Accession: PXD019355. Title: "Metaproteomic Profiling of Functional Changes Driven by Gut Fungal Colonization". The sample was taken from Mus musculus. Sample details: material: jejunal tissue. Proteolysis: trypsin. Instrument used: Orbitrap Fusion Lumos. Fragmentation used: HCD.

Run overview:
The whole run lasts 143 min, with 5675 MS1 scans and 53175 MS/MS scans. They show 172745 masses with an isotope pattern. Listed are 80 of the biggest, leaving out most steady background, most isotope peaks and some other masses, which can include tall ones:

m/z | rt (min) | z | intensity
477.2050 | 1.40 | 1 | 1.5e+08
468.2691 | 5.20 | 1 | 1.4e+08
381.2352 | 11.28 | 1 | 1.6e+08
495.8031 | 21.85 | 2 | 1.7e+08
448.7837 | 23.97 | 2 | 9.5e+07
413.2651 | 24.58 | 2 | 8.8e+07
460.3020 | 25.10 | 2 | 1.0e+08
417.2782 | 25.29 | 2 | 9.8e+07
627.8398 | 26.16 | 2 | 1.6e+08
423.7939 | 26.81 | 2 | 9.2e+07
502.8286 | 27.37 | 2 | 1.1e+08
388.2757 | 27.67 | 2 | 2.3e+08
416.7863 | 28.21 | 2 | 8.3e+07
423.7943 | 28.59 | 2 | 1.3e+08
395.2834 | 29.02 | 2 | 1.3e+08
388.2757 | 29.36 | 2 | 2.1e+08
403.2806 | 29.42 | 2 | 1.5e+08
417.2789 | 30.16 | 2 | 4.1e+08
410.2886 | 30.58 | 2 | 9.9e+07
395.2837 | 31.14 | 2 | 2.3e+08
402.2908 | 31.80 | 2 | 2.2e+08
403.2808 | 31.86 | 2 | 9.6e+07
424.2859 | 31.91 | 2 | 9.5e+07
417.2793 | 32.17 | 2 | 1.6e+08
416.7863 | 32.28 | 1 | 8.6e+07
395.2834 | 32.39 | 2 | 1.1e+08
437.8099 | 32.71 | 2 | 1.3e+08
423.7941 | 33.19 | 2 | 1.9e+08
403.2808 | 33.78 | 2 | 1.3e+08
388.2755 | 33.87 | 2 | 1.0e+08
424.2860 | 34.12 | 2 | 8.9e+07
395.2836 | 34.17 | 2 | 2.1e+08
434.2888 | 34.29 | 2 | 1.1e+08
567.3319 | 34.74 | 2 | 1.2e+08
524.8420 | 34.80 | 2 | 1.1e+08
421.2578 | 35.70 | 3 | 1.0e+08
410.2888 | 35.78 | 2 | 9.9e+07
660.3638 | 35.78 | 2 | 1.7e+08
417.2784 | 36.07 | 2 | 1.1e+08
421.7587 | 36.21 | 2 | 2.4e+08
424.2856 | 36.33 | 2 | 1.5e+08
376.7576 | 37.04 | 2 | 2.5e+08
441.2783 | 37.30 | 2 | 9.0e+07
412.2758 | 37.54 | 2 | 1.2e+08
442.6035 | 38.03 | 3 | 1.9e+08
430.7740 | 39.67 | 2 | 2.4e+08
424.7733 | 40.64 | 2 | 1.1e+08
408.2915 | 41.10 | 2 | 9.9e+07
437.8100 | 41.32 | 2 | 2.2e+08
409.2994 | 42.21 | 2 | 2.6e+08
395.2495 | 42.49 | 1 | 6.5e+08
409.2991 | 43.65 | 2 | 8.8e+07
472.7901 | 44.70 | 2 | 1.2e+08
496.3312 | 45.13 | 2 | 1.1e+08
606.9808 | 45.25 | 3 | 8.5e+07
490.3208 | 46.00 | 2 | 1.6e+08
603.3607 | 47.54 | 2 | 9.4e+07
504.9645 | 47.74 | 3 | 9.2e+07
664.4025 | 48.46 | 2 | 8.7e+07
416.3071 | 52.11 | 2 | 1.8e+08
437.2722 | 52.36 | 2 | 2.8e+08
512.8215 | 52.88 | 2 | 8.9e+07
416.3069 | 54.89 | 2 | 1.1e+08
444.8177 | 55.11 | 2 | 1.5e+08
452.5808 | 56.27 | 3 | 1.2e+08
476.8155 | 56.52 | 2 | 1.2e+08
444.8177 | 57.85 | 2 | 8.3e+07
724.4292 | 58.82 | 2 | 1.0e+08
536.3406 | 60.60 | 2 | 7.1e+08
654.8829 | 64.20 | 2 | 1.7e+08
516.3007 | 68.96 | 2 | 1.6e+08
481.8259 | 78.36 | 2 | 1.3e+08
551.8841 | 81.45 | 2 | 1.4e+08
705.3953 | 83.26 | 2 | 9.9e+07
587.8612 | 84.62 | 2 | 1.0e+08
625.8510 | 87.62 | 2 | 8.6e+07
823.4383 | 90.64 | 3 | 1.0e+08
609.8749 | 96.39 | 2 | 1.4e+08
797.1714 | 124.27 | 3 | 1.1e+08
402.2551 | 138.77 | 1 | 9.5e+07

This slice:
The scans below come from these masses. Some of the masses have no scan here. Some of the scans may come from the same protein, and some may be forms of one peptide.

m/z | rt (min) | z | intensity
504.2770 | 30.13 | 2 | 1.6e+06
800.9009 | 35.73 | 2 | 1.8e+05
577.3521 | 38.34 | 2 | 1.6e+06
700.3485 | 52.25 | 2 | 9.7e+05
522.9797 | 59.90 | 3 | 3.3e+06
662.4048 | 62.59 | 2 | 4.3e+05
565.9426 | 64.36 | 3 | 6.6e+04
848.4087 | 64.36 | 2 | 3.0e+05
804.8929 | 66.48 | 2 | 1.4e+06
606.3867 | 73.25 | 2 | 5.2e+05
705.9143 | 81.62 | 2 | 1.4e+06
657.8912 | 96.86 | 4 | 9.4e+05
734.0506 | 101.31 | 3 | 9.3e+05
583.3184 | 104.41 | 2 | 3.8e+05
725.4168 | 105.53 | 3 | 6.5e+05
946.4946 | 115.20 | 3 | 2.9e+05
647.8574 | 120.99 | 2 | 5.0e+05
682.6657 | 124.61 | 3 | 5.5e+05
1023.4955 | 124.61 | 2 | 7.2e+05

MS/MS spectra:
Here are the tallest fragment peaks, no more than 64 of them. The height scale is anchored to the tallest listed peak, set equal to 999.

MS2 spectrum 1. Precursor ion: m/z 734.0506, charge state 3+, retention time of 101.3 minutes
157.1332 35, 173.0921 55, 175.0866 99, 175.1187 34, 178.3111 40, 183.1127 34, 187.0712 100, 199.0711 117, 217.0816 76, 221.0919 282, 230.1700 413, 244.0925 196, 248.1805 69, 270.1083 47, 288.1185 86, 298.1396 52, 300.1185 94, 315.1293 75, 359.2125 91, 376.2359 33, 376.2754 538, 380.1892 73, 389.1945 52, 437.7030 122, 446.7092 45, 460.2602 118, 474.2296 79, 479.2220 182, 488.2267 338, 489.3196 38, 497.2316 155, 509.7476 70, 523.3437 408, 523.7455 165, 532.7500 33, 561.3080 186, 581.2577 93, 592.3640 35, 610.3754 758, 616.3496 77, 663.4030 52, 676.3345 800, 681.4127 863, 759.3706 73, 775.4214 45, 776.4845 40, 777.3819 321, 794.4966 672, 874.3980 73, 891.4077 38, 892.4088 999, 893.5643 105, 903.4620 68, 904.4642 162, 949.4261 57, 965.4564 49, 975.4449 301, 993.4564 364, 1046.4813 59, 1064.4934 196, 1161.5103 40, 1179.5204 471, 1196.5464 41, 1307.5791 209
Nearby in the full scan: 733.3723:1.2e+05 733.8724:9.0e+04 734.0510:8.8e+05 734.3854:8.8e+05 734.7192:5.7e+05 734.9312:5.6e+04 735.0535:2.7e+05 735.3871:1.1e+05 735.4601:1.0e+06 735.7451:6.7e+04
Assignment: [TMT6plex]-ETTDTDTADQVIASFK[TMT6plex] 99%
Source protein: Alpha-actinin-4 (Actn4, P57780)
Fragment matches: 173.0921 [int. TA] | 187.0712 [int. AD] | 199.0711 [int. TD-H2O] | 217.0816 [int. TD] | 230.1700 [whole tag] | 244.0925 [int. DQ] | 270.1083 [int. DTA-H2O] | 288.1185 [int. DTA] | 315.1293 [int. ADQ] | 359.2125 [b1] | 376.2754 [y1] | 460.2602 [b2] | 523.3437 [y2] | 561.3080 [b3] | 592.3640 [y3-H2O] | 610.3754 [y3] | 663.4030 [y4-H2O] | 676.3345 [b4] | 681.4127 [y4] | 759.3706 [b5-H2O] | 776.4845 [y5-H2O] | 777.3819 [b5] | 794.4966 [y5] | 874.3980 [b6-H2O] | 892.4088 [b6] | 893.5643 [y6] | 965.4564 [a7] | 975.4449 [b7-H2O] | 993.4564 [b7] | 1046.4813 [b8-H2O] | 1064.4934 [b8] | 1161.5103 [b9-H2O] | 1179.5204 [b9] | 1307.5791 [b10]

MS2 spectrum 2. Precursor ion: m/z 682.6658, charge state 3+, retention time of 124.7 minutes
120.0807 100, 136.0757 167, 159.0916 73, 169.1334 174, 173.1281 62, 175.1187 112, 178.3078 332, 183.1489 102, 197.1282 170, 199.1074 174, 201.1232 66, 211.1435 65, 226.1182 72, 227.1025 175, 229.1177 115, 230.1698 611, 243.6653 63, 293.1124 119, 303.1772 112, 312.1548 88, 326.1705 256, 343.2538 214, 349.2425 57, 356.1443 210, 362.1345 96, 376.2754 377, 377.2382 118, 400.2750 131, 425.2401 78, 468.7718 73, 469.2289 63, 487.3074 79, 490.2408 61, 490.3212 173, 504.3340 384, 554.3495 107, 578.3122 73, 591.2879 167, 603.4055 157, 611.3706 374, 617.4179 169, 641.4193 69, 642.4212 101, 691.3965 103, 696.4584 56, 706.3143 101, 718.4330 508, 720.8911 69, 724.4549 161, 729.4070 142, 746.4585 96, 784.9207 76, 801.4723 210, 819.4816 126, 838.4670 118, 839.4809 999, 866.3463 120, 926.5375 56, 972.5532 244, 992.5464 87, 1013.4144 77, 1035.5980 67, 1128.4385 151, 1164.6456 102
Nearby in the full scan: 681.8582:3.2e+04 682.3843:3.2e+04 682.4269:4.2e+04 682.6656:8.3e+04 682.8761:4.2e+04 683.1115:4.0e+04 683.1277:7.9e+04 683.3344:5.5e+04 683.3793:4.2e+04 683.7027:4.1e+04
Assignment: [TMT6plex]-FLLDTVDFC[Carbamidomethyl]DTWER 99%
Source protein: a variant or close relative of Aldo-keto reductase family 1 member C13 (Akr1c13, Q8VC28)
Fragment matches: 120.0807 [imm(F)] | 159.0916 [imm(W)] | 175.1187 [y1] | 230.1698 [whole tag] | 349.2425 [a1] | 377.2382 [b1] | 490.2408 [y3] | 490.3212 [b2] | 591.2879 [y4] | 603.4055 [b3] | 706.3143 [y5] | 718.4330 [b4] | 801.4723 [b5-H2O] | 819.4816 [b5] | 866.3463 [y6] | 1013.4144 [y7] | 1128.4385 [y8]

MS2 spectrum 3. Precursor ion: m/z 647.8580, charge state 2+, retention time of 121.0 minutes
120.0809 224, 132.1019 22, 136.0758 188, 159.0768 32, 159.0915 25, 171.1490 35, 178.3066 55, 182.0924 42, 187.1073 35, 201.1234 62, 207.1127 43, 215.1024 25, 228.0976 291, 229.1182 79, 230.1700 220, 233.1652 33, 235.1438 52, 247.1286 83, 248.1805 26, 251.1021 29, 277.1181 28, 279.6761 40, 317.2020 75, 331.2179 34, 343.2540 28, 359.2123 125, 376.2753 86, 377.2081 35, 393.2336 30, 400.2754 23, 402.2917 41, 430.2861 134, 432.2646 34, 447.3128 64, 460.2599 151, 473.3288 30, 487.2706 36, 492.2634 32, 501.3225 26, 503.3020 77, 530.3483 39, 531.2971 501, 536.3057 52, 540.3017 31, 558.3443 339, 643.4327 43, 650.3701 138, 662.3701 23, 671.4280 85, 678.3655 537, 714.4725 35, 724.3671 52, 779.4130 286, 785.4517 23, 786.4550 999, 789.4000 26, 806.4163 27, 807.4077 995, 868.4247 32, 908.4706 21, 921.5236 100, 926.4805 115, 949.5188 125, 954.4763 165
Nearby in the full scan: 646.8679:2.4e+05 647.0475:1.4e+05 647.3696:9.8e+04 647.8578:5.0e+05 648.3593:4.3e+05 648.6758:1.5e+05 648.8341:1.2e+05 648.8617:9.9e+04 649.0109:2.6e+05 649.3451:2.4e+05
Assignment: [TMT6plex]-SLQLDYVDL 99%
Source protein: a variant or close relative of Aldo-keto reductase family 1 member C13 (Akr1c13, Q8VC28)
Fragment matches: 132.1019 [y1] | 136.0758 [imm(Y)] | 229.1182 [y2-H2O] | 230.1700 [whole tag] | 247.1286 [y2] | 317.2020 [b1] | 402.2917 [a2] | 430.2861 [b2] | 530.3483 [a3] | 558.3443 [b3] | 643.4327 [a4] | 671.4280 [b4] | 786.4550 [b5] | 921.5236 [a6] | 949.5188 [b6]

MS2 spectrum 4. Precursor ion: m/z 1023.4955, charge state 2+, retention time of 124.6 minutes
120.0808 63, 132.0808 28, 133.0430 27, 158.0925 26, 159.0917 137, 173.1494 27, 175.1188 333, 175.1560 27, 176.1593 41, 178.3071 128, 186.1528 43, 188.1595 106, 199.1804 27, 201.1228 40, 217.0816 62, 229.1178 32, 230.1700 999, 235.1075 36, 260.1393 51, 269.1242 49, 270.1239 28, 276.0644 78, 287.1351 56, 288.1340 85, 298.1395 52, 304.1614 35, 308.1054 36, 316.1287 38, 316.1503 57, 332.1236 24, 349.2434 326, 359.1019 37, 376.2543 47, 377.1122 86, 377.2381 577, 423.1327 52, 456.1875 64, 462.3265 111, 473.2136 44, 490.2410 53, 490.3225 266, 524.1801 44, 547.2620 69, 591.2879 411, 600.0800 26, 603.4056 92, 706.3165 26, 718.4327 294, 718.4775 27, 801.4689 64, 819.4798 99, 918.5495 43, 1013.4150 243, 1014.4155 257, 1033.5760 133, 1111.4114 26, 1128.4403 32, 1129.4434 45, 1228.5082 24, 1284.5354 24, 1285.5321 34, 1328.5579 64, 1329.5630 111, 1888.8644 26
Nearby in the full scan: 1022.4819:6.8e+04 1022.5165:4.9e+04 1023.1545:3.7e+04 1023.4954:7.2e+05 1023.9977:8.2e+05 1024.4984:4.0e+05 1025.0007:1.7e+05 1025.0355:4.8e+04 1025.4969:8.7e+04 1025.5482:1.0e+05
Same neutral mass as scan 2, at another charge and at about the same time. Shared peaks include that scan's b4, b5, y1, y3, y4, y5, y7 and y8.
Assignment: [TMT6plex]-FLLDTVDFC[Carbamidomethyl]DTWER 99%
Source protein: a variant or close relative of Aldo-keto reductase family 1 member C13 (Akr1c13, Q8VC28)
Fragment matches: 120.0808 [imm(F)] | 133.0430 [imm(C(cam))] | 158.0925 [y1-NH3] | 159.0917 [imm(W)] | 175.1188 [y1] | 201.1228 [int. TV] | 217.0816 [int. DT] | 229.1178 [int. LD] | 230.1700 [whole tag] | 260.1393 [int. TW-CO] | 270.1239 [int. TW-H2O] | 276.0644 [int. C[Carbamidomethyl]D] | 287.1351 [y2-NH3] | 288.1340 [int. TW] | 298.1395 [int. DTV-H2O] | 304.1614 [y2] | 308.1054 [int. FC[Carbamidomethyl]] | 316.1287 [int. WE] | 316.1503 [int. DTV] | 349.2434 [a1] | 359.1019 [int. C[Carbamidomethyl]DT-H2O] | 377.1122 [int. C[Carbamidomethyl]DT] | 377.2381 [b1] | 423.1327 [int. DFC[Carbamidomethyl]] | 462.3265 [a2] | 473.2136 [y3-NH3] | 490.2410 [y3] | 490.3225 [b2] | 524.1801 [int. FC[Carbamidomethyl]DT] | 591.2879 [y4] | 603.4056 [b3] | 706.3165 [y5] | 718.4327 [b4] | 801.4689 [b5-H2O] | 819.4798 [b5] | 918.5495 [b6] | 1013.4150 [y7] | 1014.4155 [y7 M+1] | 1033.5760 [b7] | 1111.4114 [y8-NH3] | 1128.4403 [y8] | 1129.4434 [y8 M+1] | 1328.5579 [y10]

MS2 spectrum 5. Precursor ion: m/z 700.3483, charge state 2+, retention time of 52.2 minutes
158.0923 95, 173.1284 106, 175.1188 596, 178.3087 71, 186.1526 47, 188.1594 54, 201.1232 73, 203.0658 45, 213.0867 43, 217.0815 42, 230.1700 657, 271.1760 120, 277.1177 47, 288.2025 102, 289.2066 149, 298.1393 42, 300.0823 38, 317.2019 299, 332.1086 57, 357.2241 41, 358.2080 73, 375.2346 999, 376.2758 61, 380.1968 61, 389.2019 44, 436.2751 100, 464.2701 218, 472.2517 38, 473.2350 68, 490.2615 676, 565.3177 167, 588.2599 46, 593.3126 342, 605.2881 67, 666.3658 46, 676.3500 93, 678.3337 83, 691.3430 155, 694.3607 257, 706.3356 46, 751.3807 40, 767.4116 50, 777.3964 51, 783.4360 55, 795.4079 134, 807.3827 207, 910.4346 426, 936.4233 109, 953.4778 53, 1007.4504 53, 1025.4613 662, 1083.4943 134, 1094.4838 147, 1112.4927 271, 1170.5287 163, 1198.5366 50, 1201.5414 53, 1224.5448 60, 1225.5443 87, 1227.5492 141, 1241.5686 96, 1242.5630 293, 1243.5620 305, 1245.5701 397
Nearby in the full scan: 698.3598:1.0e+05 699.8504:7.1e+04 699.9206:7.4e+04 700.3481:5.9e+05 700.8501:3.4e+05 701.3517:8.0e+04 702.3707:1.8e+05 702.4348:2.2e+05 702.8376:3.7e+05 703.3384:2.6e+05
Assignment: [TMT6plex]-SFETTDDSLR 99%
Source protein: Heterogeneous nuclear ribonucleoprotein A3 (Hnrnpa3, Q8BG05)
Fragment matches: 158.0923 [y1-NH3] | 173.1284 [int. SL-CO] | 175.1188 [y1] | 201.1232 [int. SL] | 203.0658 [int. DS] | 217.0815 [int. TD] | 230.1700 [whole tag] | 271.1760 [y2-NH3] | 277.1177 [int. FE] | 288.2025 [y2] | 289.2066 [a1] | 317.2019 [b1] | 332.1086 [int. TDD] | 357.2241 [y3-H2O] | 358.2080 [y3-NH3] | 375.2346 [y3] | 436.2751 [a2] | 464.2701 [b2] | 472.2517 [y4-H2O] | 473.2350 [y4-NH3] | 490.2615 [y4] | 565.3177 [a3] | 588.2599 [y5-NH3] | 593.3126 [b3] | 605.2881 [y5] | 666.3658 [a4] | 676.3500 [b4-H2O] | 691.3430 [precursor-H2O 2+] | 694.3607 [b4] | 706.3356 [y6] | 767.4116 [a5] | 777.3964 [b5-H2O] | 795.4079 [b5] | 807.3827 [y7] | 910.4346 [b6] | 936.4233 [y8] | 1007.4504 [b7-H2O] | 1025.4613 [b7] | 1083.4943 [y9] | 1094.4838 [b8-H2O] | 1112.4927 [b8]

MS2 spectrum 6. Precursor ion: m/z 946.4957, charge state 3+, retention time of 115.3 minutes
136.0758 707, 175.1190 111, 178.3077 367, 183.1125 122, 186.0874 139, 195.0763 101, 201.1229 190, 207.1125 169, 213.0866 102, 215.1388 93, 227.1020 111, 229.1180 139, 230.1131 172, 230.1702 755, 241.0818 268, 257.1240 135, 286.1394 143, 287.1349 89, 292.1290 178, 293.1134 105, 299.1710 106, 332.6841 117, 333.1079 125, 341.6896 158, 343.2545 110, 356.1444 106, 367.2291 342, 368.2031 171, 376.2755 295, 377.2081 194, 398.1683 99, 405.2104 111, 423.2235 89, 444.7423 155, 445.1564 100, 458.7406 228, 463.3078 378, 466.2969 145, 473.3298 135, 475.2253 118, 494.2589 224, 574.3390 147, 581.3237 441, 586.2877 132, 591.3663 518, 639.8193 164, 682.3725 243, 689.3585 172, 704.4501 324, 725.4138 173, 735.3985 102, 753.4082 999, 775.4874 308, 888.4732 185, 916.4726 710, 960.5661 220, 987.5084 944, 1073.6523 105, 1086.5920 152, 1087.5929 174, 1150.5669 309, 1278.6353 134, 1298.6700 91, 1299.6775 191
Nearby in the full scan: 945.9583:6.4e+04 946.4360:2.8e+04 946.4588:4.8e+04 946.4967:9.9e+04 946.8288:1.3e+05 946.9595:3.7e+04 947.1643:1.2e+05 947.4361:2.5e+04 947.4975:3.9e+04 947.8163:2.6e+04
Assignment: [TMT6plex]-HVDTAYAYQVEEEIGQAIQSK[TMT6plex] 99%
Source protein: Aldo-keto reductase family 1 member C13 (Akr1c13, Q8VC28)
Fragment matches: 136.0758 [imm(Y)] | 186.0874 [int. GQ] | 201.1229 [int. VE-CO] | 229.1180 [int. VE] | 230.1702 [whole tag] | 257.1240 [int. GQA] | 292.1290 [int. YQ] | 299.1710 [int. IGQ] | 332.6841 [b4-H2O 2+] | 341.6896 [b4 2+] | 367.2291 [b1] | 368.2031 [b5-H2O 2+] | 376.2755 [y1] | 377.2081 [b5 2+] | 398.1683 [int. YAY] | 458.7406 [b6 2+] | 463.3078 [y2] | 466.2969 [b2] | 494.2589 [b7 2+] | 574.3390 [y3-NH3] | 581.3237 [b3] | 591.3663 [y3] | 639.8193 [b9 2+] | 682.3725 [b4] | 689.3585 [b10 2+] | 704.4501 [y4] | 725.4138 [a5] | 735.3985 [b5-H2O] | 753.4082 [b5] | 775.4874 [y5] | 888.4732 [a6] | 916.4726 [b6] | 960.5661 [y7] | 987.5084 [b7] | 1073.6523 [y8] | 1150.5669 [b8] | 1278.6353 [b9]

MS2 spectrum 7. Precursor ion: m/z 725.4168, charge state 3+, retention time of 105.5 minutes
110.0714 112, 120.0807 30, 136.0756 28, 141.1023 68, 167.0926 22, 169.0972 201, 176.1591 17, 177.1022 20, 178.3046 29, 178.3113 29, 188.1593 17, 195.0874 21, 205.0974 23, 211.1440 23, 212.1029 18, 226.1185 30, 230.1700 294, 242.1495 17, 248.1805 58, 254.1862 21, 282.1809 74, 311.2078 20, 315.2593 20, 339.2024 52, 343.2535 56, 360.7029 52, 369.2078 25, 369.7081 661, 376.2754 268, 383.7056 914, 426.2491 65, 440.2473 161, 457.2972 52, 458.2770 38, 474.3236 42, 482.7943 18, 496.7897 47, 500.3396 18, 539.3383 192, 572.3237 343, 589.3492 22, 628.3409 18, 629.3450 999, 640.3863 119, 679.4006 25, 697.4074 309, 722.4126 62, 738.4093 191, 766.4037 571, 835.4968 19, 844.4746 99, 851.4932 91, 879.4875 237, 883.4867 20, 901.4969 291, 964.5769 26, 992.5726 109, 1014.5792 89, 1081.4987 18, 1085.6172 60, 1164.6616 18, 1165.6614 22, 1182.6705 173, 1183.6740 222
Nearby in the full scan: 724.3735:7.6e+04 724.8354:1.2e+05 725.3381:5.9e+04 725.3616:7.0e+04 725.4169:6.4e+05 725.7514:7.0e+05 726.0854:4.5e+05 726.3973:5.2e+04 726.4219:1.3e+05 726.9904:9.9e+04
Assignment: [TMT6plex]-LNDGHLIPALGFGTYK[TMT6plex] 99%
Source protein: Aldo-keto reductase family 1 member C13 (Akr1c13, Q8VC28)
Fragment matches: 110.0714 [imm(H)] | 120.0807 [imm(F)] | 136.0756 [imm(Y)] | 141.1023 [int. PA-CO] | 167.0926 [int. GH-CO] | 169.0972 [int. PA] | 177.1022 [int. GF-CO] | 195.0874 [int. GH] | 205.0974 [int. GF] | 211.1440 [int. IP] | 230.1700 [whole tag] | 242.1495 [int. ALG] | 282.1809 [int. IPA] | 315.2593 [a1] | 339.2024 [int. PALG] | 343.2535 [b1] | 376.2754 [y1] | 383.7056 [b5 2+] | 440.2473 [b6 2+] | 457.2972 [b2] | 496.7897 [b7 2+] | 539.3383 [y2] | 572.3237 [b3] | 629.3450 [b4] | 640.3863 [y3] | 679.4006 [y4-H2O] | 697.4074 [y4] | 738.4093 [a5] | 766.4037 [b5] | 844.4746 [y5] | 851.4932 [a6] | 879.4875 [b6] | 883.4867 [y6-H2O] | 901.4969 [y6] | 964.5769 [a7] | 992.5726 [b7] | 1014.5792 [y7] | 1085.6172 [y8] | 1164.6616 [y9-H2O] | 1165.6614 [y9-H2O M+1] | 1182.6705 [y9] | 1183.6740 [y9 M+1]

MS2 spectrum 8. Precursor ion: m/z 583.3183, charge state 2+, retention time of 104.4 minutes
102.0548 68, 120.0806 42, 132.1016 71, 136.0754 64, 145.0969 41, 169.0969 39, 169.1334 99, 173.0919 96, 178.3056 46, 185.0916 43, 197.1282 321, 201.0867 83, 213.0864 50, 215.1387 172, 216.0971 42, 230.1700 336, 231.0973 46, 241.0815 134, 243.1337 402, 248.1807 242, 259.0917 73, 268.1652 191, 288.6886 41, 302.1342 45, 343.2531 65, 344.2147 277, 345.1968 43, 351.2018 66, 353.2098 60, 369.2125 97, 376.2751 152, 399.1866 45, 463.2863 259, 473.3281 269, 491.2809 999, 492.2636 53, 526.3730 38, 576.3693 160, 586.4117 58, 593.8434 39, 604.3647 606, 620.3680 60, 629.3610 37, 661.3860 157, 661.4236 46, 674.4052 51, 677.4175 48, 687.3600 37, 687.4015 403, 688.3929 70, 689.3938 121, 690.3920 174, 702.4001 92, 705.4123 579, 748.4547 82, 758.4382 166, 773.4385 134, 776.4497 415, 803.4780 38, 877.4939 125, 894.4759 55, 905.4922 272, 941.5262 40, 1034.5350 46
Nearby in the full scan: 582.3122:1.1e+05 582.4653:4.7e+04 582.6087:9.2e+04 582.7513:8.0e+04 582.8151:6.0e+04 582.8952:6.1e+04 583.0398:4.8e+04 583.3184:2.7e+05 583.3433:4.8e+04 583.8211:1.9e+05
Assignment: [TMT6plex]-NFITAEEL 99%
Source protein: Alpha-actinin-4 (Actn4, P57780)
Fragment matches: 102.0548 [imm(E)] | 120.0806 [imm(F)] | 132.1016 [y1] | 145.0969 [int. TA-CO] | 173.0919 [int. TA] | 197.1282 [int. IT-H2O] | 201.0867 [int. AE] | 215.1387 [int. IT] | 230.1700 [whole tag] | 231.0973 [int. EE-CO] | 241.0815 [int. EE-H2O] | 243.1337 [y2-H2O] | 259.0917 [int. EE] | 302.1342 [int. TAE] | 344.2147 [b1] | 463.2863 [a2] | 491.2809 [b2] | 576.3693 [a3] | 604.3647 [b3] | 677.4175 [a4] | 687.4015 [b4-H2O] | 688.3929 [b4-NH3] | 705.4123 [b4] | 748.4547 [a5] | 758.4382 [b5-H2O] | 776.4497 [b5] | 877.4939 [a6] | 905.4922 [b6] | 1034.5350 [b7]

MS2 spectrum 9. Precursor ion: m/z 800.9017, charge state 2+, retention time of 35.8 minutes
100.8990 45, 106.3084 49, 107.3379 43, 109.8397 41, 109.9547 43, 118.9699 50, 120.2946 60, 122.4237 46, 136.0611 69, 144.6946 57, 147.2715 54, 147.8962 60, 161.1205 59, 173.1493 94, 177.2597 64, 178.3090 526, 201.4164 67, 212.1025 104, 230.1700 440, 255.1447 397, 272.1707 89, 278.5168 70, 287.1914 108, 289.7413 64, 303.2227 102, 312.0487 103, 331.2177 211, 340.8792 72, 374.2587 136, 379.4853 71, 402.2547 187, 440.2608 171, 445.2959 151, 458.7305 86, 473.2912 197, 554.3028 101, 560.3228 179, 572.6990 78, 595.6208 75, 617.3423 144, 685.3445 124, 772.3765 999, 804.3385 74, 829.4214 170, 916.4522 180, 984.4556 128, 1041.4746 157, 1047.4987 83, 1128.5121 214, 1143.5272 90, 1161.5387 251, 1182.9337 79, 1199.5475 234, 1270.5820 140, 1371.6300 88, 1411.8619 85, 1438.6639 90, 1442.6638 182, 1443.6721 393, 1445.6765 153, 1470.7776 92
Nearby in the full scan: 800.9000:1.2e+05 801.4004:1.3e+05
Assignment: [TMT6plex]-TAASGPDSMGGPAPR 99%
Source protein: Protein YIF1A (Yif1a, Q91XB7)
Fragment matches: 212.1025 [int. GGP] | 230.1700 [whole tag] | 255.1447 [y2-NH3] | 272.1707 [y2] | 303.2227 [a1] | 331.2177 [b1] | 374.2587 [a2] | 402.2547 [b2] | 440.2608 [y4] | 445.2959 [a3] | 473.2912 [b3] | 554.3028 [y6] | 560.3228 [b4] | 617.3423 [b5] | 685.3445 [y7] | 772.3765 [y8] | 829.4214 [b7] | 916.4522 [b8] | 984.4556 [y10] | 1041.4746 [y11] | 1047.4987 [b9] | 1128.5121 [y12] | 1143.5272 [b11-H2O] | 1161.5387 [b11] | 1199.5475 [y13] | 1270.5820 [y14]

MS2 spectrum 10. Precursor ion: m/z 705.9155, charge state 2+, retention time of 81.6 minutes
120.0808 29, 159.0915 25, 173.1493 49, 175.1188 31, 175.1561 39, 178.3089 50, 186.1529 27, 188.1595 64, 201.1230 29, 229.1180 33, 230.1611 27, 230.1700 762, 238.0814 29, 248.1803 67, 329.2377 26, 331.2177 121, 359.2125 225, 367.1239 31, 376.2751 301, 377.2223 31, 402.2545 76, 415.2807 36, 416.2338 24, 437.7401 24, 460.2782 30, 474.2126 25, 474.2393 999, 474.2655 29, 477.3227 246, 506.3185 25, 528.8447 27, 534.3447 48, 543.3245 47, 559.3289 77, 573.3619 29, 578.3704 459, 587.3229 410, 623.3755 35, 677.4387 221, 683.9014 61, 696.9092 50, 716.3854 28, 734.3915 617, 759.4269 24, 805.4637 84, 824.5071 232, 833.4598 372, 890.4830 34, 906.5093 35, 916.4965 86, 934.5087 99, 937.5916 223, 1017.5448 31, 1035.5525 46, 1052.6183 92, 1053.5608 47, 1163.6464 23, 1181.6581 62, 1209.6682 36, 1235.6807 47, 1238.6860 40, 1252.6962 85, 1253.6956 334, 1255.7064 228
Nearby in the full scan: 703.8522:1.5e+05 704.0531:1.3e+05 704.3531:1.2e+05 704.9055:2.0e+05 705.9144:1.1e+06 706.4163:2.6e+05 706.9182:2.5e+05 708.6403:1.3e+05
Assignment: [TMT6plex]-EDLFVTTK[TMT6plex] 99%
Source protein: a variant or close relative of Aldo-keto reductase family 1 member C13 (Akr1c13, Q8VC28)
Fragment matches: 120.0808 [imm(F)] | 201.1230 [int. VT] | 229.1180 [int. DL] | 230.1700 [whole tag] | 331.2177 [a1] | 359.2125 [b1] | 376.2751 [y1] | 474.2393 [b2] | 477.3227 [y2] | 559.3289 [a3] | 578.3704 [y3] | 587.3229 [b3] | 677.4387 [y4] | 696.9092 [precursor-H2O 2+] | 716.3854 [b4-H2O] | 734.3915 [b4] | 805.4637 [a5] | 824.5071 [y5] | 833.4598 [b5] | 906.5093 [a6] | 916.4965 [b6-H2O] | 934.5087 [b6] | 937.5916 [y6] | 1017.5448 [b7-H2O] | 1035.5525 [b7] | 1052.6183 [y7]

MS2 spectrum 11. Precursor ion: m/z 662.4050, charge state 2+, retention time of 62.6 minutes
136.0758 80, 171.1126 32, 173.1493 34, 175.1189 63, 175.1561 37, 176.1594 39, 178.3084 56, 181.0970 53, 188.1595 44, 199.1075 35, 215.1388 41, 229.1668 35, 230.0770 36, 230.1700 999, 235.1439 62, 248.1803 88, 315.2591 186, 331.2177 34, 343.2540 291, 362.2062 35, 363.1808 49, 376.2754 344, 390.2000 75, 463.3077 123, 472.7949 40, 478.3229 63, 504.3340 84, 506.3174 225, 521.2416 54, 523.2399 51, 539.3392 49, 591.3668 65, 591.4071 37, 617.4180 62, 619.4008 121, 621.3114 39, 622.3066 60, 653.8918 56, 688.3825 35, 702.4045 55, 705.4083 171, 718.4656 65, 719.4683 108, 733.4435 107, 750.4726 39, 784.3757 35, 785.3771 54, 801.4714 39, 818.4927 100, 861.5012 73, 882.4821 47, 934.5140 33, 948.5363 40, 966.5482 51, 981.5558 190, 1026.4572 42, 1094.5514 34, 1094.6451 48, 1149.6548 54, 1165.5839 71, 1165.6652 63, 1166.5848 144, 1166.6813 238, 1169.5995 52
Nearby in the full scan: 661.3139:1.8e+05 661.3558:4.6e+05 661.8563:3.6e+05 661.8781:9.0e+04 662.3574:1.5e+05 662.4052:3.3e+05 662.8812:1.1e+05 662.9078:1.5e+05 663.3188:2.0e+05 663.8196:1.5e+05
Assignment: [TMT6plex]-LYLNQSK[TMT6plex] 99%
Source protein: a variant or close relative of Aldo-keto reductase family 1 member C13 (Akr1c13, Q8VC28)
Fragment matches: 136.0758 [imm(Y)] | 230.1700 [whole tag] | 315.2591 [a1] | 343.2540 [b1] | 376.2754 [y1] | 463.3077 [y2] | 478.3229 [a2] | 506.3174 [b2] | 591.3668 [y3] | 591.4071 [a3] | 619.4008 [b3] | 653.8918 [precursor-NH3 2+] | 688.3825 [y4-NH3] | 705.4083 [y4] | 733.4435 [b4] | 801.4714 [y5-NH3] | 818.4927 [y5] | 861.5012 [b5] | 948.5363 [b6] | 981.5558 [y6]

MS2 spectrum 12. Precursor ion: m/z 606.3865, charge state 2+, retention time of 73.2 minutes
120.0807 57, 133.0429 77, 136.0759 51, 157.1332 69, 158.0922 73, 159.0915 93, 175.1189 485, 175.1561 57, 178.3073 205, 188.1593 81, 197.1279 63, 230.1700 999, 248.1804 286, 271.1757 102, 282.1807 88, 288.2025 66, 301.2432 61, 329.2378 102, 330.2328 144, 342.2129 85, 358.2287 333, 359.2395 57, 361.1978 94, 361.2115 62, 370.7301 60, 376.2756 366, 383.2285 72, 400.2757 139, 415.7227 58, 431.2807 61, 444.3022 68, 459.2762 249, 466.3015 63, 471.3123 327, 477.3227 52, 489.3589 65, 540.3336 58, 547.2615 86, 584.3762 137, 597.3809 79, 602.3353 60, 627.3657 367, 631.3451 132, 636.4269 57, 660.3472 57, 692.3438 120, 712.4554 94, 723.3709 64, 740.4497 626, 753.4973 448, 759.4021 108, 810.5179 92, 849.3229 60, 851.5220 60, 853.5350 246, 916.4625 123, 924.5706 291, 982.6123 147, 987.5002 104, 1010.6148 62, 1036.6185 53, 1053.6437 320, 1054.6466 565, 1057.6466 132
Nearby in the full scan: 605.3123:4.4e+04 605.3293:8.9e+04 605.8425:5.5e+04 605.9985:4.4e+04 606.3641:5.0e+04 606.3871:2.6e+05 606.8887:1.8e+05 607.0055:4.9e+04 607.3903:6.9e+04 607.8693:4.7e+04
Assignment: [TMT6plex]-QTPALIAIR 99%
Source protein: a variant or close relative of Aldo-keto reductase family 1 member C13 (Akr1c13, Q8VC28)
Fragment matches: 158.0922 [y1-NH3] | 175.1189 [y1] | 230.1700 [whole tag] | 271.1757 [y2-NH3] | 282.1807 [int. PAL] | 288.2025 [y2] | 330.2328 [a1] | 342.2129 [y3-NH3] | 358.2287 [b1] | 359.2395 [y3] | 383.2285 [int. TPAL] | 431.2807 [a2] | 459.2762 [b2] | 466.3015 [int. PALIA] | 597.3809 [precursor-H2O 2+] | 627.3657 [b4] | 712.4554 [a5] | 740.4497 [b5] | 753.4973 [y7] | 853.5350 [b6] | 924.5706 [b7]

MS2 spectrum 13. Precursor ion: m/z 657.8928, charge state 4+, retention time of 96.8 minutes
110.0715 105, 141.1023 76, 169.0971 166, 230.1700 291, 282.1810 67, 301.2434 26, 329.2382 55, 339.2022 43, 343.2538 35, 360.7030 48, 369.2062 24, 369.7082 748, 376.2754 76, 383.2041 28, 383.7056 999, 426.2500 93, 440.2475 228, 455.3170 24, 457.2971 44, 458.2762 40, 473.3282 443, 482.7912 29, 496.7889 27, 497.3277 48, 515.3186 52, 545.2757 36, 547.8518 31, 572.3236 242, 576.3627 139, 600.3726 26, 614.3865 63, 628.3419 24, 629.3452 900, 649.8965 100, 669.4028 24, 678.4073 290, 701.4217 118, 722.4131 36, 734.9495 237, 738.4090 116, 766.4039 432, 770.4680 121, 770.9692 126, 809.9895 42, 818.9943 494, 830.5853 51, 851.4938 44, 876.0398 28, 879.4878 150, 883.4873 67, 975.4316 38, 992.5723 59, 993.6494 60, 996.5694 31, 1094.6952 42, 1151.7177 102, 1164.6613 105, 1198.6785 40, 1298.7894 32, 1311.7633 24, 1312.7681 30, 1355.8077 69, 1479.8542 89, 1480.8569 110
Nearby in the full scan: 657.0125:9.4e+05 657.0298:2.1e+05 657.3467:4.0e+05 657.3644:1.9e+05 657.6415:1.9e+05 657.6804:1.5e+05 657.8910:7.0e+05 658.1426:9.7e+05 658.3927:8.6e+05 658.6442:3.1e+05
Relative to scan 7, this peptide measures about 454.31 Da heavier. The peaks in common include scan 7's b4, b5, b5 2+, b6, b6 2+, b7, b7 2+ and y1. Shifted by that mass: scan 7's y2 to 993.6494 (y4 here), y3 to 1094.6952 (y5 here), y4 to 1151.7177 (y6 here), y5 to 1298.7894 (y7 here), y6 to 1355.8077 (y8 here).
Assignment: [TMT6plex]-LNDGHLIPALGFGTYK[TMT6plex]PK[TMT6plex] 99%
Source protein: Aldo-keto reductase family 1 member C13 (Akr1c13, Q8VC28)
Fragment matches: 110.0715 [imm(H)] | 141.1023 [int. PA-CO] | 169.0971 [int. PA] | 230.1700 [whole tag] | 282.1810 [int. IPA] | 339.2022 [int. PALG] | 343.2538 [b1] | 376.2754 [y1] | 383.7056 [b5 2+] | 440.2475 [b6 2+] | 455.3170 [y2-H2O] | 457.2971 [b2] | 473.3282 [y2] | 496.7889 [b7 2+] | 497.3277 [y4 2+] | 547.8518 [y5 2+] | 572.3236 [b3] | 576.3627 [y6 2+] | 629.3452 [b4] | 649.8965 [y7 2+] | 669.4028 [y8-H2O 2+] | 678.4073 [y8 2+] | 734.9495 [y9 2+] | 738.4090 [a5] | 766.4039 [b5] | 770.4680 [y10 2+] | 770.9692 [y10 2+ M+1] | 809.9895 [y11-H2O 2+] | 818.9943 [y11 2+] | 830.5853 [y3] | 851.4938 [a6] | 879.4878 [b6] | 992.5723 [b7] | 993.6494 [y4] | 1094.6952 [y5] | 1151.7177 [y6] | 1298.7894 [y7] | 1312.7681 [b11-H2O] | 1355.8077 [y8]

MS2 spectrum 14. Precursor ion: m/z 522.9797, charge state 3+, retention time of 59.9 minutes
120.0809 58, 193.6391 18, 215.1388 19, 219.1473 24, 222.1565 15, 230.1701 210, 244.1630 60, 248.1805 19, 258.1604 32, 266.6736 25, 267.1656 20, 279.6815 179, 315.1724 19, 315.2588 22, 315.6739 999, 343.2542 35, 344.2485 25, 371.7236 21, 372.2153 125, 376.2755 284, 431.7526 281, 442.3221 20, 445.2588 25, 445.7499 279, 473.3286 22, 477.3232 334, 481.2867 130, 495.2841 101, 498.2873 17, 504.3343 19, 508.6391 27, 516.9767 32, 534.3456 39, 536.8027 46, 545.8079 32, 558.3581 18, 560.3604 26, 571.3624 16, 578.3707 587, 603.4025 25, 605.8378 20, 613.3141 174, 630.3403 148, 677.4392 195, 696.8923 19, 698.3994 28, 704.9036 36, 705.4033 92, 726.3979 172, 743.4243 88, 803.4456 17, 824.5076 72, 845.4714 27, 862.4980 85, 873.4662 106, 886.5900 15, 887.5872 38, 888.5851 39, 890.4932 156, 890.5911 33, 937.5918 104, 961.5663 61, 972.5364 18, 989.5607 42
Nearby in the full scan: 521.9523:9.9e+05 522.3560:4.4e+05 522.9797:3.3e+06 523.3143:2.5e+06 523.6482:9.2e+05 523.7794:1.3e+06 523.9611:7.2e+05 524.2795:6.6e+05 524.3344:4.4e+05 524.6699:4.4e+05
Relative to scan 10, this peptide measures about 156.10 Da heavier. Recurring here: that scan's y1, y2, y3, y4, y5 and y6. Moved by the same mass: that scan's b2 to 630.3403 (b3 here), b3 to 743.4243 (b4 here), b4 to 890.4932 (b5 here), b5 to 989.5607 (b6 here).
Assignment: [TMT6plex]-REDLFVTTK[TMT6plex] 99%
Source protein: a variant or close relative of Aldo-keto reductase family 1 member C13 (Akr1c13, Q8VC28)
Fragment matches: 120.0809 [imm(F)] | 193.6391 [b1 2+] | 230.1701 [whole tag] | 258.1604 [b2 2+] | 315.6739 [b3 2+] | 372.2153 [b4 2+] | 376.2755 [y1] | 445.7499 [b5 2+] | 477.3232 [y2] | 495.2841 [b6 2+] | 498.2873 [b2-NH3] | 516.9767 [precursor-H2O 3+] | 536.8027 [b7-H2O 2+] | 545.8079 [b7 2+] | 560.3604 [y3-H2O] | 578.3707 [y3] | 613.3141 [b3-NH3] | 630.3403 [b3] | 677.4392 [y4] | 726.3979 [b4-NH3] | 743.4243 [b4] | 824.5076 [y5] | 862.4980 [a5] | 873.4662 [b5-NH3] | 890.4932 [b5] | 937.5918 [y6] | 961.5663 [a6] | 972.5364 [b6-NH3] | 989.5607 [b6]

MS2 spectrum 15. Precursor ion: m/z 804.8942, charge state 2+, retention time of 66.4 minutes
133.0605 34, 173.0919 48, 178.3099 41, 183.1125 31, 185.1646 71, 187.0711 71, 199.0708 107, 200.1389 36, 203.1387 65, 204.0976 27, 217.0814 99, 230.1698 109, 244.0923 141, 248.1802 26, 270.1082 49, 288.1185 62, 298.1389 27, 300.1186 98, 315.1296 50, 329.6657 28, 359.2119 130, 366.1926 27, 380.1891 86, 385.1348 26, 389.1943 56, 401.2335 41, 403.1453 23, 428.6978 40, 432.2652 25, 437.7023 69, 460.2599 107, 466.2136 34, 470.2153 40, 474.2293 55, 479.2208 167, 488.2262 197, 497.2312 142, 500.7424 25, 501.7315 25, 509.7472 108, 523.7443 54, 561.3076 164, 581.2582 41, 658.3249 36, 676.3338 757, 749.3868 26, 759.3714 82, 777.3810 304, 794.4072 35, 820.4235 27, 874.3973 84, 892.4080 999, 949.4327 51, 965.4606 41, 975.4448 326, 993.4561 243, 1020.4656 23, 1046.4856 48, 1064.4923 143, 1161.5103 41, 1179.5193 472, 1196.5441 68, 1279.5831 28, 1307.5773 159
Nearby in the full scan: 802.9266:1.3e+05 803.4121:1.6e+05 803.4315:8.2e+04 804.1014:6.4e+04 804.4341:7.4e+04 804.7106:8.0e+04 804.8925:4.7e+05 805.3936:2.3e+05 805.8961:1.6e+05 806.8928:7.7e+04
Against scan 1, this peptide measures about 591.36 Da lighter. Recurring here: that scan's b3, b4, b5, b6, b7, b8, b9 and b10. Moved by the same mass: scan 1's y5 to 203.1387 (y2 here).
Assignment: [TMT6plex]-ETTDTDTADQVIA 99%
Source protein: Alpha-actinin-4 (Actn4, P57780)
Fragment matches: 173.0919 [int. TA] | 187.0711 [int. AD] | 199.0708 [int. TD-H2O] | 203.1387 [y2] | 217.0814 [int. TD] | 230.1698 [whole tag] | 244.0923 [int. DQ] | 270.1082 [int. DTA-H2O] | 288.1185 [int. DTA] | 315.1296 [int. ADQ] | 359.2119 [b1] | 403.1453 [int. DTAD] | 432.2652 [a2] | 460.2599 [b2] | 561.3076 [b3] | 658.3249 [b4-H2O] | 676.3338 [b4] | 749.3868 [a5] | 759.3714 [b5-H2O] | 777.3810 [b5] | 874.3973 [b6-H2O] | 892.4080 [b6] | 965.4606 [a7] | 975.4448 [b7-H2O] | 993.4561 [b7] | 1046.4856 [b8-H2O] | 1064.4923 [b8] | 1161.5103 [b9-H2O] | 1179.5193 [b9] | 1279.5831 [a10] | 1307.5773 [b10]

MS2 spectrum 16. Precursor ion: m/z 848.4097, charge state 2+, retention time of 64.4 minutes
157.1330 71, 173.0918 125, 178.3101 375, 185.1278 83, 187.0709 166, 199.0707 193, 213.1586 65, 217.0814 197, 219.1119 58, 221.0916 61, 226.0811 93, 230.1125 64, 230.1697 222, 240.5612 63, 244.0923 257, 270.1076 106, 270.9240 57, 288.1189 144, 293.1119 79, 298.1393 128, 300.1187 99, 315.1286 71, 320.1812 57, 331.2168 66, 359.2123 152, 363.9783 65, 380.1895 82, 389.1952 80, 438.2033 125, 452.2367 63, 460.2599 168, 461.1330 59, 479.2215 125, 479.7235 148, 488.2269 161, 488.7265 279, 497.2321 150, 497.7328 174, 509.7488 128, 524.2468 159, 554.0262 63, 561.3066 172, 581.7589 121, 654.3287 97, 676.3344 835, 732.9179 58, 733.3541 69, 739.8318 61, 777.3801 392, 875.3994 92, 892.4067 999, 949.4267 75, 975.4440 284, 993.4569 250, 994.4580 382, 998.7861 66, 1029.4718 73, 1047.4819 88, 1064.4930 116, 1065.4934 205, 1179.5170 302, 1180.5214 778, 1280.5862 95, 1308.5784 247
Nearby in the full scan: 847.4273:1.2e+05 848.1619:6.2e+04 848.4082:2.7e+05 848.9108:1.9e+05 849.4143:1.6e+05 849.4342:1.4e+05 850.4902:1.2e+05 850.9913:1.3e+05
Compared with scan 15, this peptide measures about 87.03 Da heavier. Shared peaks include scan 15's b2, b3, b4, b5, b6, b7, b8 and b9.
Assignment: [TMT6plex]-ETTDTDTADQVIAS 99%
Source protein: Alpha-actinin-4 (Actn4, P57780)
Fragment matches: 230.1697 [whole tag] | 270.1076 [int. DTA-H2O] | 288.1189 [int. DTA] | 315.1286 [int. ADQ] | 331.2168 [a1] | 359.2123 [b1] | 460.2599 [b2] | 561.3066 [b3] | 676.3344 [b4] | 777.3801 [b5] | 892.4067 [b6] | 975.4440 [b7-H2O] | 993.4569 [b7] | 1064.4930 [b8] | 1179.5170 [b9]

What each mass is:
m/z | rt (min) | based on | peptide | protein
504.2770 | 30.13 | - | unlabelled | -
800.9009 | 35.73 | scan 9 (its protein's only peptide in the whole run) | [TMT6plex]-TAASGPDSMGGPAPR | Yif1a (rests on one peptide)
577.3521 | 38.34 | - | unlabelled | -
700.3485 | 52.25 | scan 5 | [TMT6plex]-SFETTDDSLR | Hnrnpa3
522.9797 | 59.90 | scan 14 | [TMT6plex]-REDLFVTTK[TMT6plex] | a variant or close relative of Akr1c13
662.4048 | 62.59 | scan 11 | [TMT6plex]-LYLNQSK[TMT6plex] | a variant or close relative of Akr1c13
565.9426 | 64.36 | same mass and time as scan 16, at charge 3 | [TMT6plex]-ETTDTDTADQVIAS | Actn4
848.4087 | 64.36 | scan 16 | [TMT6plex]-ETTDTDTADQVIAS | Actn4
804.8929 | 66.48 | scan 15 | [TMT6plex]-ETTDTDTADQVIA | Actn4
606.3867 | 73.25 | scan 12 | [TMT6plex]-QTPALIAIR | a variant or close relative of Akr1c13
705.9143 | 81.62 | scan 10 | [TMT6plex]-EDLFVTTK[TMT6plex] | a variant or close relative of Akr1c13
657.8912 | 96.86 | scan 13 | [TMT6plex]-LNDGHLIPALGFGTYK[TMT6plex]PK[TMT6plex] | Akr1c13
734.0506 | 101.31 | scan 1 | [TMT6plex]-ETTDTDTADQVIASFK[TMT6plex] | Actn4
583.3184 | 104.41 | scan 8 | [TMT6plex]-NFITAEEL | Actn4
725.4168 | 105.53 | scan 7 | [TMT6plex]-LNDGHLIPALGFGTYK[TMT6plex] | Akr1c13
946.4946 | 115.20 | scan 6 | [TMT6plex]-HVDTAYAYQVEEEIGQAIQSK[TMT6plex] | Akr1c13
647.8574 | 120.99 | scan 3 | [TMT6plex]-SLQLDYVDL | a variant or close relative of Akr1c13
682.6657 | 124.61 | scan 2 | [TMT6plex]-FLLDTVDFC[Carbamidomethyl]DTWER | a variant or close relative of Akr1c13
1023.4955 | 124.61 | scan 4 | [TMT6plex]-FLLDTVDFC[Carbamidomethyl]DTWER | a variant or close relative of Akr1c13

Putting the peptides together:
- Scans 1, 8, 15 and 16: 4 peptides of Alpha-actinin-4 (Actn4, P57780). These scans cover residues 839-854 and 861-868 of its 912 residues.
- Scans 2, 3, 4, 6, 7, 10, 11, 12, 13 and 14: 9 peptides of Aldo-keto reductase family 1 member C13 (Akr1c13, Q8VC28) or of its close relatives.